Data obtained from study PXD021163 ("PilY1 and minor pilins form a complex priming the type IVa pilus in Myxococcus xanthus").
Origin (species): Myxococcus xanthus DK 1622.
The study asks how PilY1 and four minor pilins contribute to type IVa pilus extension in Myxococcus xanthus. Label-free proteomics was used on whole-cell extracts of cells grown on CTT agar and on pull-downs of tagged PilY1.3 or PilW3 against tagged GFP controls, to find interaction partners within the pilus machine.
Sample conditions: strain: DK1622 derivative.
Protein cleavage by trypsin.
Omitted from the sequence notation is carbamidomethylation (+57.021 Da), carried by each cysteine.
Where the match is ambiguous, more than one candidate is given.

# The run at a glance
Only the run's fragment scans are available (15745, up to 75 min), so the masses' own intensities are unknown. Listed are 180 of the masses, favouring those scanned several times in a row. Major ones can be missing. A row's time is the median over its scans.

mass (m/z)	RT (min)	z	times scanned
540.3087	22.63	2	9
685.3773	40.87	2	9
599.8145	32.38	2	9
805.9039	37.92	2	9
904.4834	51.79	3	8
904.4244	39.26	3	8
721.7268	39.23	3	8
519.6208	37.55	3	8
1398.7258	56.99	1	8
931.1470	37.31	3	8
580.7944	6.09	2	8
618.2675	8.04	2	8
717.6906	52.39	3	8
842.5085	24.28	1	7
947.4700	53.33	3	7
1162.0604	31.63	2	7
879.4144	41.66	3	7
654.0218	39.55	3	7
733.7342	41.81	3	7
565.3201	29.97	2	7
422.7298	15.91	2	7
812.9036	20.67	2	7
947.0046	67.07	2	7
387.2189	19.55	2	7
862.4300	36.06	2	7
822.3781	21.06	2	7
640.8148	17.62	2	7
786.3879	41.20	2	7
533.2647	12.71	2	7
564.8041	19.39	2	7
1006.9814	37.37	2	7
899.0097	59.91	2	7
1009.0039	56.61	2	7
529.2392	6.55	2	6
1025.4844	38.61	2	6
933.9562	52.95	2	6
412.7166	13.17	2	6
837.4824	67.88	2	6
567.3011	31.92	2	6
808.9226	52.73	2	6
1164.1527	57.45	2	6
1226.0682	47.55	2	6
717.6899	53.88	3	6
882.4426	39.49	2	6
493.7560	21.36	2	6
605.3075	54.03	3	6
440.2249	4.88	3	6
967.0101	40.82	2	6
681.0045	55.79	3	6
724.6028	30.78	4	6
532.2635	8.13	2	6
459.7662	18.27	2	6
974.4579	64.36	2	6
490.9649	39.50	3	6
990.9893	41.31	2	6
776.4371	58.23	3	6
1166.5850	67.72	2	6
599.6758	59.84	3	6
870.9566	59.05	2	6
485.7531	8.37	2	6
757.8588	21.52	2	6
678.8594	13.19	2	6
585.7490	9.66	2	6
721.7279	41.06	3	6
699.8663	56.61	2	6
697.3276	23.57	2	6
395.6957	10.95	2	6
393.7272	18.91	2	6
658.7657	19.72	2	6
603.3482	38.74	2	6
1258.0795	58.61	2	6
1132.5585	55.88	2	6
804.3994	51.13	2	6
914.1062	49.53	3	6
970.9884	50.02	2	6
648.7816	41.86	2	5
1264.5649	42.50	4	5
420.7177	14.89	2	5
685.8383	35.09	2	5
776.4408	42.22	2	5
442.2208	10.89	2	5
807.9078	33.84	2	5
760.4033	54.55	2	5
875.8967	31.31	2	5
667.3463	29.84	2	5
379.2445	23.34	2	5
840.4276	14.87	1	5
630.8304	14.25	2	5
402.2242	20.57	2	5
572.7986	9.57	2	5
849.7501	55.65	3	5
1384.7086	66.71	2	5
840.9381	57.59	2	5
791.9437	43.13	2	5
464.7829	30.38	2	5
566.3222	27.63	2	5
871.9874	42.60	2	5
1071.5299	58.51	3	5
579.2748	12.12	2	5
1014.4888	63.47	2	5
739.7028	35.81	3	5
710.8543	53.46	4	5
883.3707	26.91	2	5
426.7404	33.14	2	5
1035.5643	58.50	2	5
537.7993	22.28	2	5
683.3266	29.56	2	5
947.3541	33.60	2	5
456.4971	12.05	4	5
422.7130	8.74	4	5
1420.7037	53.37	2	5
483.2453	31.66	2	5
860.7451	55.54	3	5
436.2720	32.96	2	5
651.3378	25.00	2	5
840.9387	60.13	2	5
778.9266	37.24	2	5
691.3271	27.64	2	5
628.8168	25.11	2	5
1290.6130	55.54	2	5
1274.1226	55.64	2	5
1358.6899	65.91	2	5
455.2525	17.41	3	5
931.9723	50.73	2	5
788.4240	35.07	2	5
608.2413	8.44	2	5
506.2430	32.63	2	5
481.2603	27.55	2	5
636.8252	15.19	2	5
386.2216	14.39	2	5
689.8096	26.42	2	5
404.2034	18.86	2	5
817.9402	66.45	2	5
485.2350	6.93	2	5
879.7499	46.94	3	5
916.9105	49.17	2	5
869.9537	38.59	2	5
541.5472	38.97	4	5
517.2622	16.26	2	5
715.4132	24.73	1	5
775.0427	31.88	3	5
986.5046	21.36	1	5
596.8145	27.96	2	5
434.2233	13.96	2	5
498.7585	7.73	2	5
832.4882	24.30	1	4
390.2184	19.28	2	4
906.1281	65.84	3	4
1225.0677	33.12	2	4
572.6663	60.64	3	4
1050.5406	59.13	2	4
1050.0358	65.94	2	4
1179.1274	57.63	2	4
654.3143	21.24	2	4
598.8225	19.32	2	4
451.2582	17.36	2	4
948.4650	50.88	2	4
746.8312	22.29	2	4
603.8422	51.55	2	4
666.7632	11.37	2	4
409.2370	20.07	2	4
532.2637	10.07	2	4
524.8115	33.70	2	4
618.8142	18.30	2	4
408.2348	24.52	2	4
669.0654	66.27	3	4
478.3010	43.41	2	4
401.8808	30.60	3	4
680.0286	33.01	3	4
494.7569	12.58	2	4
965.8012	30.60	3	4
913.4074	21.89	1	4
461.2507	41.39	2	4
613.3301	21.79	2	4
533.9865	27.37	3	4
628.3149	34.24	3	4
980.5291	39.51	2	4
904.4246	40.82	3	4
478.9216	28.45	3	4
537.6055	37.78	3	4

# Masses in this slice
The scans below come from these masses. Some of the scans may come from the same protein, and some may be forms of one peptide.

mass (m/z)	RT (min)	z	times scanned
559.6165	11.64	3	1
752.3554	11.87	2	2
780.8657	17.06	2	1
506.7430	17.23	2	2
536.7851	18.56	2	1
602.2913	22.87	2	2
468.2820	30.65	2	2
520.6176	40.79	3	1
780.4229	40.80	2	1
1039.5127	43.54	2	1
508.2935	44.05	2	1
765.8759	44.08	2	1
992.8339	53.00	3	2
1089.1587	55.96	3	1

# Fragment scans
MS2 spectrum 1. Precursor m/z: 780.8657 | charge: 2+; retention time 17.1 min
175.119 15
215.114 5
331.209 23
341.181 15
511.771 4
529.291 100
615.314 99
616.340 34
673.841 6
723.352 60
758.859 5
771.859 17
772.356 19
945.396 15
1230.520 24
Matched peaks:
175.119 → y1
215.114 → y2-NH3
331.209 → y3
529.291 → y10²⁺
615.314 → y12²⁺
616.340 → y6
723.352 → y14²⁺
771.859 → p-H2O²⁺
772.356 → p-NH3²⁺
945.396 → b9
1230.520 → b12
Top candidate: DTDGDGIRDGVEVGR, highly likely
From: Lipoprotein (MXAN_0962, Q1DDQ0)

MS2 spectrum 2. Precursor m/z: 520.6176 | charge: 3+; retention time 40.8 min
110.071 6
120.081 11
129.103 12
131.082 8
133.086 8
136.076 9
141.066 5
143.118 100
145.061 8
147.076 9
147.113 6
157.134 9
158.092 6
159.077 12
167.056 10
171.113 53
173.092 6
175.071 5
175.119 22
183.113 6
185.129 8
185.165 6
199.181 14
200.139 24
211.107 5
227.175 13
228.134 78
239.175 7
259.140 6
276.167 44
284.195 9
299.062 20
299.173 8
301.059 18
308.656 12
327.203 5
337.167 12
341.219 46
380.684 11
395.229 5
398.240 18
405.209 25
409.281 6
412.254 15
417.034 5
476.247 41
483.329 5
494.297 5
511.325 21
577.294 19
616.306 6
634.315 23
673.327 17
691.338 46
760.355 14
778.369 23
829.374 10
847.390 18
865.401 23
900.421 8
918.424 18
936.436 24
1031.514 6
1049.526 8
Matched peaks:
131.082 → AS-CO internal
141.066 → AS-H2O internal
143.118 → a2
145.061 → SG internal
147.076 → SS-CO internal
157.134 → LA-CO internal
158.092 → y1-NH3
159.077 → AS internal
171.113 → b2
173.092 → TA internal
175.071 → SS internal
175.119 → y1
185.129 → LA internal
199.181 → LL-CO internal
200.139 → IN-CO internal
227.175 → LL internal
228.134 → IN internal
259.140 → y2-NH3
276.167 → y2
284.195 → b3
308.656 → y6-H2O²⁺
327.203 → VIN internal
337.167 → y7-H2O²⁺
341.219 → INL internal
380.684 → y8-H2O²⁺
398.240 → b4
405.209 → y3
412.254 → NLLA internal
476.247 → y4
483.329 → a5
494.297 → b5-NH3
511.325 → b5
577.294 → y5
616.306 → y6-H2O
634.315 → y6
673.327 → y7-H2O
691.338 → y7
760.355 → y8-H2O
778.369 → y8
847.390 → y9-H2O
865.401 → y9
918.424 → y10-H2O
936.436 → y10
1031.514 → y11-H2O
1049.526 → y11
Top candidate: AVINLLASSGGTAETR, almost certain
From: Lipoprotein (MXAN_0962, Q1DDQ0)

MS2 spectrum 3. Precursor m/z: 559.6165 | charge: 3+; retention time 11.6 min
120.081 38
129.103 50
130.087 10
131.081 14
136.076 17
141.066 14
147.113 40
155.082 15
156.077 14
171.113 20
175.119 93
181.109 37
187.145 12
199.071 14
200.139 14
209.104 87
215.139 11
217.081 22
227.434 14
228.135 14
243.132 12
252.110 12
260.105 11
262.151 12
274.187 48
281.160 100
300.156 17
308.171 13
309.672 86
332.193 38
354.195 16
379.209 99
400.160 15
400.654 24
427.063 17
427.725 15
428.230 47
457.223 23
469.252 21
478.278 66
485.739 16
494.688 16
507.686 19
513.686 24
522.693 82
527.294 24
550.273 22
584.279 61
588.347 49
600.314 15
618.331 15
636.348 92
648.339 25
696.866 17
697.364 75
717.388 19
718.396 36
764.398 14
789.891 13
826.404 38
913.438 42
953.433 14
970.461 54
Matched peaks:
129.103 → y1-H2O
130.087 → y1-NH3
147.113 → y1
171.113 → AV internal
181.109 → a2
199.071 → SE-H2O internal
200.139 → y2-H2O
209.104 → b2
215.139 → EL-CO internal
217.081 → SE internal
243.132 → EL internal
252.110 → NH internal
281.160 → b6-H2O²⁺
308.171 → b3
309.672 → b7-H2O²⁺
354.195 → b8²⁺
379.209 → b4
457.223 → y8²⁺
469.252 → y4
478.278 → b5
584.279 → y5
618.331 → b7-H2O
636.348 → b7
697.364 → y6
764.398 → b9
826.404 → y7
913.438 → y8
953.433 → y9-NH3
970.461 → y9
Top candidate: HAVAVTGAGSELDNHAK, almost certain
From: Glucose-6-phosphate isomerase (pgi, Q1CX51)

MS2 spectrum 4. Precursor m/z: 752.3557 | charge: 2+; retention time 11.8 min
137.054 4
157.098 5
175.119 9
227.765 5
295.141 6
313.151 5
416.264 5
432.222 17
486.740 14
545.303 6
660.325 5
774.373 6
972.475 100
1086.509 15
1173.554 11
Matched peaks:
157.098 → b2
175.119 → y1
313.151 → b4-H2O
416.264 → y4
486.740 → y9²⁺
545.303 → y5
660.325 → y6
774.373 → y7
972.475 → y9
1086.509 → y10
1173.554 → y11
Top candidate: VGSSSNPTNDEAGIR, almost certain
From: Lipoprotein (MXAN_0962, Q1DDQ0)

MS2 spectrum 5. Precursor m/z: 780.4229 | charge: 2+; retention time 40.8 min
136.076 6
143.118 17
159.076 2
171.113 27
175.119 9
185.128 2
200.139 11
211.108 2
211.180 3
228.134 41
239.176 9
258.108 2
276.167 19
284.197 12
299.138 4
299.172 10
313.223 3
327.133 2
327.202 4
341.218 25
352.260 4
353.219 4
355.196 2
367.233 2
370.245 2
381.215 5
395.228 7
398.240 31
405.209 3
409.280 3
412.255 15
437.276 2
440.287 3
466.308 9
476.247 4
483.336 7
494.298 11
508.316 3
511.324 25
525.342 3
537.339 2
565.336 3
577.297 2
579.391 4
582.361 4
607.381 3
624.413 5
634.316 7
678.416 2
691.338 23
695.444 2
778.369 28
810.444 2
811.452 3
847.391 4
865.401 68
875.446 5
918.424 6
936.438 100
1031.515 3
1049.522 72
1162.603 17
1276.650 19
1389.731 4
Same neutral mass as scan 2, at another charge and at about the same time. Recurring here: that scan's y4, y5, y6, y7, y8, y9, y10 and y11.
Matched peaks:
143.118 → a2
159.076 → AS internal
171.113 → b2
175.119 → y1
185.128 → LA internal
200.139 → IN-CO internal
228.134 → IN internal
276.167 → y2
284.197 → b3
327.202 → VIN internal
341.218 → INL internal
370.245 → a4
381.215 → b4-NH3
398.240 → b4
405.209 → y3
412.255 → NLLA internal
440.287 → VINL internal
476.247 → y4
494.298 → b5-NH3
511.324 → b5
577.297 → y5
607.381 → b6-NH3
624.413 → b6
634.316 → y6
678.416 → b7-NH3
691.338 → y7
695.444 → b7
778.369 → y8
847.391 → y9-H2O
865.401 → y9
918.424 → y10-H2O
936.438 → y10
1031.515 → y11-H2O
1049.522 → y11
1162.603 → y12
1276.650 → y13
1389.731 → y14
Top candidate: AVINLLASSGGTAETR, almost certain
From: Lipoprotein (MXAN_0962, Q1DDQ0)

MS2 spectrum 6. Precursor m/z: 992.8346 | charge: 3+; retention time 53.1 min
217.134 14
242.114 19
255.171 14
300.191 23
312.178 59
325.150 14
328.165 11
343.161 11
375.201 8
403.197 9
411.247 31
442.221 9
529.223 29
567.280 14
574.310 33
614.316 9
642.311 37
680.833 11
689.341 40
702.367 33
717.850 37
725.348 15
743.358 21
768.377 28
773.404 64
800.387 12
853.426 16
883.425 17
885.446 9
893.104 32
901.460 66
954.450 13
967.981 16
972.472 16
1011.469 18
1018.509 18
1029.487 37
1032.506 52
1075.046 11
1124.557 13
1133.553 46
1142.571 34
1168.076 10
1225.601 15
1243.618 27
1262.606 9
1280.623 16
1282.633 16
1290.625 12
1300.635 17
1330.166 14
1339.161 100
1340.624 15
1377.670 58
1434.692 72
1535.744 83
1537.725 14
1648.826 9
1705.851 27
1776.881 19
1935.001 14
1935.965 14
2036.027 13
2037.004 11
Matched peaks:
242.114 → PGS internal
300.191 → b3
312.178 → y2
343.161 → PGST internal
403.197 → TGPF internal
411.247 → y3
529.223 → PGSTGE internal
567.280 → y9²⁺
574.310 → y4
680.833 → y11-NH3²⁺
689.341 → y11²⁺
702.367 → y5
717.850 → y12²⁺
768.377 → y13²⁺
773.404 → y6
853.426 → y15²⁺
893.104 → y26³⁺
901.460 → y7
967.981 → y18²⁺
1018.509 → y19²⁺
1032.506 → y8
1075.046 → y20²⁺
1133.553 → y9
1168.076 → y22²⁺
1262.606 → y10-H2O
1280.623 → y10
1290.625 → y25²⁺
1339.161 → y26²⁺
1377.670 → y11
1434.692 → y12
1535.744 → y13
1648.826 → y14
1705.851 → y15
1776.881 → y16
Top candidate: SLVPGSTGELTGTAGITGPFTMQAQYVHR, almost certain
From: Lipoprotein (MXAN_0962, Q1DDQ0)

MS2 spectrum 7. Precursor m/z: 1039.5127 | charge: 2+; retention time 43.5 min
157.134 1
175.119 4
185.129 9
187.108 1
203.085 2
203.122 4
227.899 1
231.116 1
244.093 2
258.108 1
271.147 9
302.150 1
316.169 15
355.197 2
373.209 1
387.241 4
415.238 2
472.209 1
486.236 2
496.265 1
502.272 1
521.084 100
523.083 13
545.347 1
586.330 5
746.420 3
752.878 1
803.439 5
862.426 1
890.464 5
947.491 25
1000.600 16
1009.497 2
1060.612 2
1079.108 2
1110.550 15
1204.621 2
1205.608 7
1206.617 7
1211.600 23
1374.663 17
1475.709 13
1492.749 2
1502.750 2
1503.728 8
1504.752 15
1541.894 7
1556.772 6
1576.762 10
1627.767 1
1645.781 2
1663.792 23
Matched peaks:
157.134 → a2
175.119 → y1
185.129 → b2
187.108 → VS internal
203.085 → AM internal
203.122 → MV-CO internal
231.116 → MV internal
316.169 → b3
387.241 → a4
415.238 → b4
502.272 → b5
545.347 → y5
746.420 → y7
803.439 → y8
890.464 → y9
947.491 → y10
1110.550 → y11
1211.600 → y12
1374.663 → y13
1475.709 → y14
1576.762 → y15
1645.781 → y16-H2O
1663.792 → y16
Top candidate: LAMVSTTYTYGSGSNSGLLR, almost certain
From: Lipoprotein (MXAN_0962, Q1DDQ0)

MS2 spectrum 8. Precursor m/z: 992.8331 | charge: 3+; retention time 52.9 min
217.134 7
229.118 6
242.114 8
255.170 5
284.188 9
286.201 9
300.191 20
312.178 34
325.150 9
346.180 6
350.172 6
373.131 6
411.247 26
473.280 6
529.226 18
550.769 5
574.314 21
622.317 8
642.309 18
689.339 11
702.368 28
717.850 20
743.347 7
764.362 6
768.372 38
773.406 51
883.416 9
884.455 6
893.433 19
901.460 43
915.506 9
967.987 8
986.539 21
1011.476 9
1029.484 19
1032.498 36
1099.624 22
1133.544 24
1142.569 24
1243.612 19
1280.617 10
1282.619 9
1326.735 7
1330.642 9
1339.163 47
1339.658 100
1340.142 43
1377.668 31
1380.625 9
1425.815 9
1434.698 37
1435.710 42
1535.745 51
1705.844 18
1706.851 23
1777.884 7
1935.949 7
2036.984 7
Same precursor as scan 6 and at about the same time. Recurring here: that scan's y11²⁺, y12, y12²⁺, y13, y13²⁺, y15, y18²⁺ and y26²⁺.
Matched peaks:
242.114 → PGS internal
300.191 → b3
312.178 → y2
411.247 → y3
529.226 → PGSTGE internal
574.314 → y4
689.339 → y11²⁺
702.368 → y5
717.850 → y12²⁺
768.372 → y13²⁺
773.406 → y6
901.460 → y7
967.987 → y18²⁺
1032.498 → y8
1133.544 → y9
1280.617 → y10
1330.642 → y26-NH3²⁺
1339.163 → y26²⁺
1339.658 → y26²⁺ iso1
1377.668 → y11
1434.698 → y12
1435.710 → y12 iso1
1535.745 → y13
1705.844 → y15
1706.851 → y15 iso1
Top candidate: SLVPGSTGELTGTAGITGPFTMQAQYVHR, almost certain
From: Lipoprotein (MXAN_0962, Q1DDQ0)

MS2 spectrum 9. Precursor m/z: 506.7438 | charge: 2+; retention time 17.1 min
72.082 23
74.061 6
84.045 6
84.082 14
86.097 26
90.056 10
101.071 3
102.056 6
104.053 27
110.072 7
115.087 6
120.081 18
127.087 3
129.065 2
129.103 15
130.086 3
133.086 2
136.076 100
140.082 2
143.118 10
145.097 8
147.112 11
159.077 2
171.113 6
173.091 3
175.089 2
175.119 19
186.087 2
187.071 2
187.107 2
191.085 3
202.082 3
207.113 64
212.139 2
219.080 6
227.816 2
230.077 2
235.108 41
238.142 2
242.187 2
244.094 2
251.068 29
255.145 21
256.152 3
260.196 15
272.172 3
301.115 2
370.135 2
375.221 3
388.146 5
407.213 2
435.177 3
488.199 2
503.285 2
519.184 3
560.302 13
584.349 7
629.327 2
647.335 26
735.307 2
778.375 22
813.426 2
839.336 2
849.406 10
Matched peaks:
84.082 → imm(K-NH3)
86.097 → imm(L/I)
101.071 → GA-CO internal
104.053 → imm(M)
129.065 → GA internal
129.103 → y1-H2O
130.086 → y1-NH3
136.076 → imm(Y)
147.112 → y1
159.077 → AD-CO internal
186.087 → GGA internal
187.071 → AD internal
191.085 → MS-CO internal
202.082 → SGG internal
207.113 → a2
219.080 → MS internal
235.108 → b2
242.187 → y2-H2O
244.094 → GAD internal
260.196 → y2
301.115 → GGAD internal
375.221 → y3
503.285 → y5
560.302 → y6
629.327 → y7-H2O
647.335 → y7
778.375 → y8
849.406 → y9
Top candidate: YAMSGGADLK, almost certain
From: Lipoprotein (MXAN_0962, Q1DDQ0)

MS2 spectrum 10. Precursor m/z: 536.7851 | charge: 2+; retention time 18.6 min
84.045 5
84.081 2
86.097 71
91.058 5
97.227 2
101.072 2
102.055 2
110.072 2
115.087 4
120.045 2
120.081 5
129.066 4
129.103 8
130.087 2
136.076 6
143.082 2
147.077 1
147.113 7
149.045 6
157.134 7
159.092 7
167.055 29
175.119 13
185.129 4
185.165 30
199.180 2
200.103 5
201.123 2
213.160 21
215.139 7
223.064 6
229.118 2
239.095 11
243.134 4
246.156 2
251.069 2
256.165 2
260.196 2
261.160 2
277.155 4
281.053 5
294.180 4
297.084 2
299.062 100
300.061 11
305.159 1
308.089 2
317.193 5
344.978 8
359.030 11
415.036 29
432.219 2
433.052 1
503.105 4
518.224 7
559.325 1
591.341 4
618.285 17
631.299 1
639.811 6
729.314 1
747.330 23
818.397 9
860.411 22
Matched peaks:
84.045 → imm(E-H2O)
86.097 → imm(L/I)
102.055 → imm(E)
175.119 → y1
185.165 → a2
213.160 → b2
246.156 → y2
317.193 → y3
432.219 → y4
618.285 → y6
729.314 → y7-H2O
747.330 → y7
860.411 → y8
Top candidate: VLIEGEDAAR, almost certain
From: Phosphoglucosamine mutase (glmM, Q1D498)

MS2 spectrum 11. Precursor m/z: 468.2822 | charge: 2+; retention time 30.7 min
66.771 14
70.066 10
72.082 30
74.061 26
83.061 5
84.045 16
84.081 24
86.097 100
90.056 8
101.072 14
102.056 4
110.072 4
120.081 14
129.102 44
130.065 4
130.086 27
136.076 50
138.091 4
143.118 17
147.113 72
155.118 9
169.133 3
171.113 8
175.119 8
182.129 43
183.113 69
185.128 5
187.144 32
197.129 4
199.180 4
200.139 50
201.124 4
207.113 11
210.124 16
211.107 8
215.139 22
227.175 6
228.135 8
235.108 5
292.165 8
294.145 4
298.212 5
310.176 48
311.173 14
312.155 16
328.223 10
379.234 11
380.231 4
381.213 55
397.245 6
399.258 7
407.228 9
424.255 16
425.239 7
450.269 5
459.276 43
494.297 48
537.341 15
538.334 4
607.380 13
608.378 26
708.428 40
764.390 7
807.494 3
Matched peaks:
72.082 → imm(V)
74.061 → imm(T)
84.045 → imm(Q-NH3)
84.081 → imm(K-NH3)
86.097 → imm(L/I)
101.072 → a1
129.102 → y1-H2O
130.086 → y1-NH3
136.076 → imm(Y)
147.113 → y1
183.113 → VT-H2O internal
185.128 → IA internal
187.144 → TL-CO internal
197.129 → TL-H2O internal
199.180 → LI-CO internal
200.139 → a2
201.124 → VT internal
207.113 → AY-CO internal
210.124 → b2-H2O
211.107 → b2-NH3
215.139 → TL internal
227.175 → LI internal
228.135 → b2
235.108 → AY internal
292.165 → y2-H2O
298.212 → LIA internal
310.176 → y2
311.173 → b3-H2O
312.155 → b3-NH3
328.223 → TLI internal
381.213 → y3
399.258 → TLIA internal
424.255 → b4-H2O
425.239 → b4-NH3
459.276 → p-H2O²⁺
494.297 → y4
537.341 → b5-H2O
607.380 → y5
608.378 → b6-H2O
708.428 → y6
807.494 → y7
Top candidate: QVTLIAYK, almost certain
From: Lipoprotein (MXAN_0962, Q1DDQ0)

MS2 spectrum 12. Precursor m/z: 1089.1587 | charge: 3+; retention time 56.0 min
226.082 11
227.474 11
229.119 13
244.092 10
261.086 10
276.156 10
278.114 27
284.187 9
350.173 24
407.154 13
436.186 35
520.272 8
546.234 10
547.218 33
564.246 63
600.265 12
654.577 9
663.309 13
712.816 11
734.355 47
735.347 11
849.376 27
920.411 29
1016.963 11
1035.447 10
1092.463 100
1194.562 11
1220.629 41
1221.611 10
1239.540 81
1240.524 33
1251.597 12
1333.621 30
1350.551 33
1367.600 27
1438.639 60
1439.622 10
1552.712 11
Matched peaks:
226.082 → NE-H2O internal
244.092 → NE internal
261.086 → b2-NH3
276.156 → y2
278.114 → b2
350.173 → FTT internal
407.154 → b3
436.186 → y3
546.234 → y4-H2O
547.218 → y4-NH3
564.246 → y4
663.309 → y5
734.355 → y6
849.376 → y7
920.411 → y8
1035.447 → y9
1092.463 → y10
1239.540 → y11
1350.551 → y12-NH3
1367.600 → y12
1438.639 → y13
Top candidate: YNEAGSLFTTADTAGGSALAQFGDADAVQCEK, highly likely
From: Lipoprotein (MXAN_0962, Q1DDQ0)

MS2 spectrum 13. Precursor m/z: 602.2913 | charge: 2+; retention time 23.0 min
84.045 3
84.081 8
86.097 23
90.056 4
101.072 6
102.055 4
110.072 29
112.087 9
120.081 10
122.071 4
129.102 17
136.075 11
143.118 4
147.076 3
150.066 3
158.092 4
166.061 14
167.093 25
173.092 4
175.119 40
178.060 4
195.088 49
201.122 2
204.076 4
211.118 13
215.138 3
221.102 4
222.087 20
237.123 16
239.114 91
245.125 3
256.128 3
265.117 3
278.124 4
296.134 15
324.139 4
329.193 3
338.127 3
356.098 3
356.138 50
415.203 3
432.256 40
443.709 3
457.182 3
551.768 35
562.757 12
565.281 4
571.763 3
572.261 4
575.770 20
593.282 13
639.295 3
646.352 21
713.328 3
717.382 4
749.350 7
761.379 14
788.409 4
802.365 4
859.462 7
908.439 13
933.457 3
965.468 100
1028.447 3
Matched peaks:
86.097 → imm(L/I)
110.072 → imm(H)
112.087 → imm(R-NH3)
120.081 → imm(F)
158.092 → y1-NH3
167.093 → HG-CO internal
175.119 → y1
195.088 → HG internal
201.122 → IS internal
211.118 → a2
221.102 → b2-H2O
239.114 → b2
245.125 → y2-NH3
278.124 → b3-H2O
296.134 → b3
432.256 → y4
457.182 → HGFD internal
551.768 → y10²⁺
593.282 → p-H2O²⁺
639.295 → b6-H2O
646.352 → y6
761.379 → y7
908.439 → y8
965.468 → y9
Top candidate: THGFDVDGISR, almost certain
From: Lipoprotein (MXAN_0962, Q1DDQ0)

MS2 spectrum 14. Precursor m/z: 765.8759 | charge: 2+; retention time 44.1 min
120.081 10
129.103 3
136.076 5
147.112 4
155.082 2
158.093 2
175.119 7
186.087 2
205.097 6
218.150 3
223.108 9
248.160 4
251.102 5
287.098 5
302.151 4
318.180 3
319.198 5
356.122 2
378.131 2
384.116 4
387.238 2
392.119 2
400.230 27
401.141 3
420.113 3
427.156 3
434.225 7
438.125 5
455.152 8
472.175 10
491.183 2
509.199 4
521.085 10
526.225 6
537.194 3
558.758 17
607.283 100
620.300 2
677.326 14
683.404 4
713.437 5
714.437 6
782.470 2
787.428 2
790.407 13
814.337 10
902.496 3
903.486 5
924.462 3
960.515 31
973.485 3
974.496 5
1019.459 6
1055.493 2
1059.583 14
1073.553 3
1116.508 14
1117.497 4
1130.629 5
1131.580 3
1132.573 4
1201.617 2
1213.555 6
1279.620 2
Matched peaks:
129.103 → y1-H2O
147.112 → y1
248.160 → y2
287.098 → b3
319.198 → y3
384.116 → b4-NH3
401.141 → b4
434.225 → y4
455.152 → b5-NH3
472.175 → b5
620.300 → y5
677.326 → y6
790.407 → y7
903.486 → y8
960.515 → y9
1059.583 → y10
1130.629 → y11
Top candidate: DGNNAVGIIGWDATK, highly likely
From: Lipoprotein (MXAN_0962, Q1DDQ0)

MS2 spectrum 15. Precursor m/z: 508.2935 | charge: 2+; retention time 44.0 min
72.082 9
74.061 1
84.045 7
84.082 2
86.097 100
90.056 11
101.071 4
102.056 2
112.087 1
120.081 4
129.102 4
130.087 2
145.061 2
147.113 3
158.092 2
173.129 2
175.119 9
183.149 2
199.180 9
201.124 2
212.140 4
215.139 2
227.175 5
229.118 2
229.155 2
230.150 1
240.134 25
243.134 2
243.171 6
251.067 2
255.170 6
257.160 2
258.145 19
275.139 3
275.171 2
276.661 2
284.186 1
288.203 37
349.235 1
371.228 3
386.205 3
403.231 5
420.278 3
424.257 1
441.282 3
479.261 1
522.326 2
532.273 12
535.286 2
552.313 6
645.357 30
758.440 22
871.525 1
Matched peaks:
84.045 → imm(E-H2O)
86.097 → imm(L/I)
102.056 → imm(E)
112.087 → imm(R-NH3)
145.061 → b2
158.092 → y1-NH3
173.129 → SI-CO internal
175.119 → y1
199.180 → IL-CO internal
201.124 → SI internal
215.139 → LE-CO internal
227.175 → IL internal
229.118 → DL internal
230.150 → a3
240.134 → b3-H2O
243.134 → LE internal
258.145 → b3
288.203 → y2
371.228 → b4
386.205 → y3-NH3
403.231 → y3
532.273 → y4
645.357 → y5
758.440 → y6
871.525 → y7
Top candidate: GSILLEDLR, almost certain
From: NADH-quinone oxidoreductase subunit K (nuoK, Q1DDD0)

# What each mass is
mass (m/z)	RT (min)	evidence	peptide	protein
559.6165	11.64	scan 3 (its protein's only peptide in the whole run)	HAVAVTGAGSELDNHAK	pgi (rests on one peptide)
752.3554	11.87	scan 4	VGSSSNPTNDEAGIR	Lipoprotein (Q1DDQ0)
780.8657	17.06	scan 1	DTDGDGIRDGVEVGR	Lipoprotein (Q1DDQ0)
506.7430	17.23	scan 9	YAMSGGADLK	Lipoprotein (Q1DDQ0)
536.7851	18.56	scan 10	VLIEGEDAAR	glmM
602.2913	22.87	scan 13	THGFDVDGISR	Lipoprotein (Q1DDQ0)
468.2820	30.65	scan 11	QVTLIAYK	Lipoprotein (Q1DDQ0)
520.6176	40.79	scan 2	AVINLLASSGGTAETR	Lipoprotein (Q1DDQ0)
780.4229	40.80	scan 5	AVINLLASSGGTAETR	Lipoprotein (Q1DDQ0)
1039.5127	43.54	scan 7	LAMVSTTYTYGSGSNSGLLR	Lipoprotein (Q1DDQ0)
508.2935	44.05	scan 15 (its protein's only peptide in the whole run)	GSILLEDLR	nuoK (rests on one peptide)
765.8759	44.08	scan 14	DGNNAVGIIGWDATK	Lipoprotein (Q1DDQ0)
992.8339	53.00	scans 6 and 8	SLVPGSTGELTGTAGITGPFTMQAQYVHR	Lipoprotein (Q1DDQ0)
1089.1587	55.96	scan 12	YNEAGSLFTTADTAGGSALAQFGDADAVQCEK	Lipoprotein (Q1DDQ0)

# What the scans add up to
- Scans 1, 2, 4, 5, 6, 7, 8, 9, 11, 12, 13 and 14: 10 peptides of Lipoprotein (MXAN_0962, Q1DDQ0). These scans cover residues 111-125, 479-501, 505-519, 547-556, 565-593, 610-641, 688-707, 770-785 and 936-946 of its 1130 residues.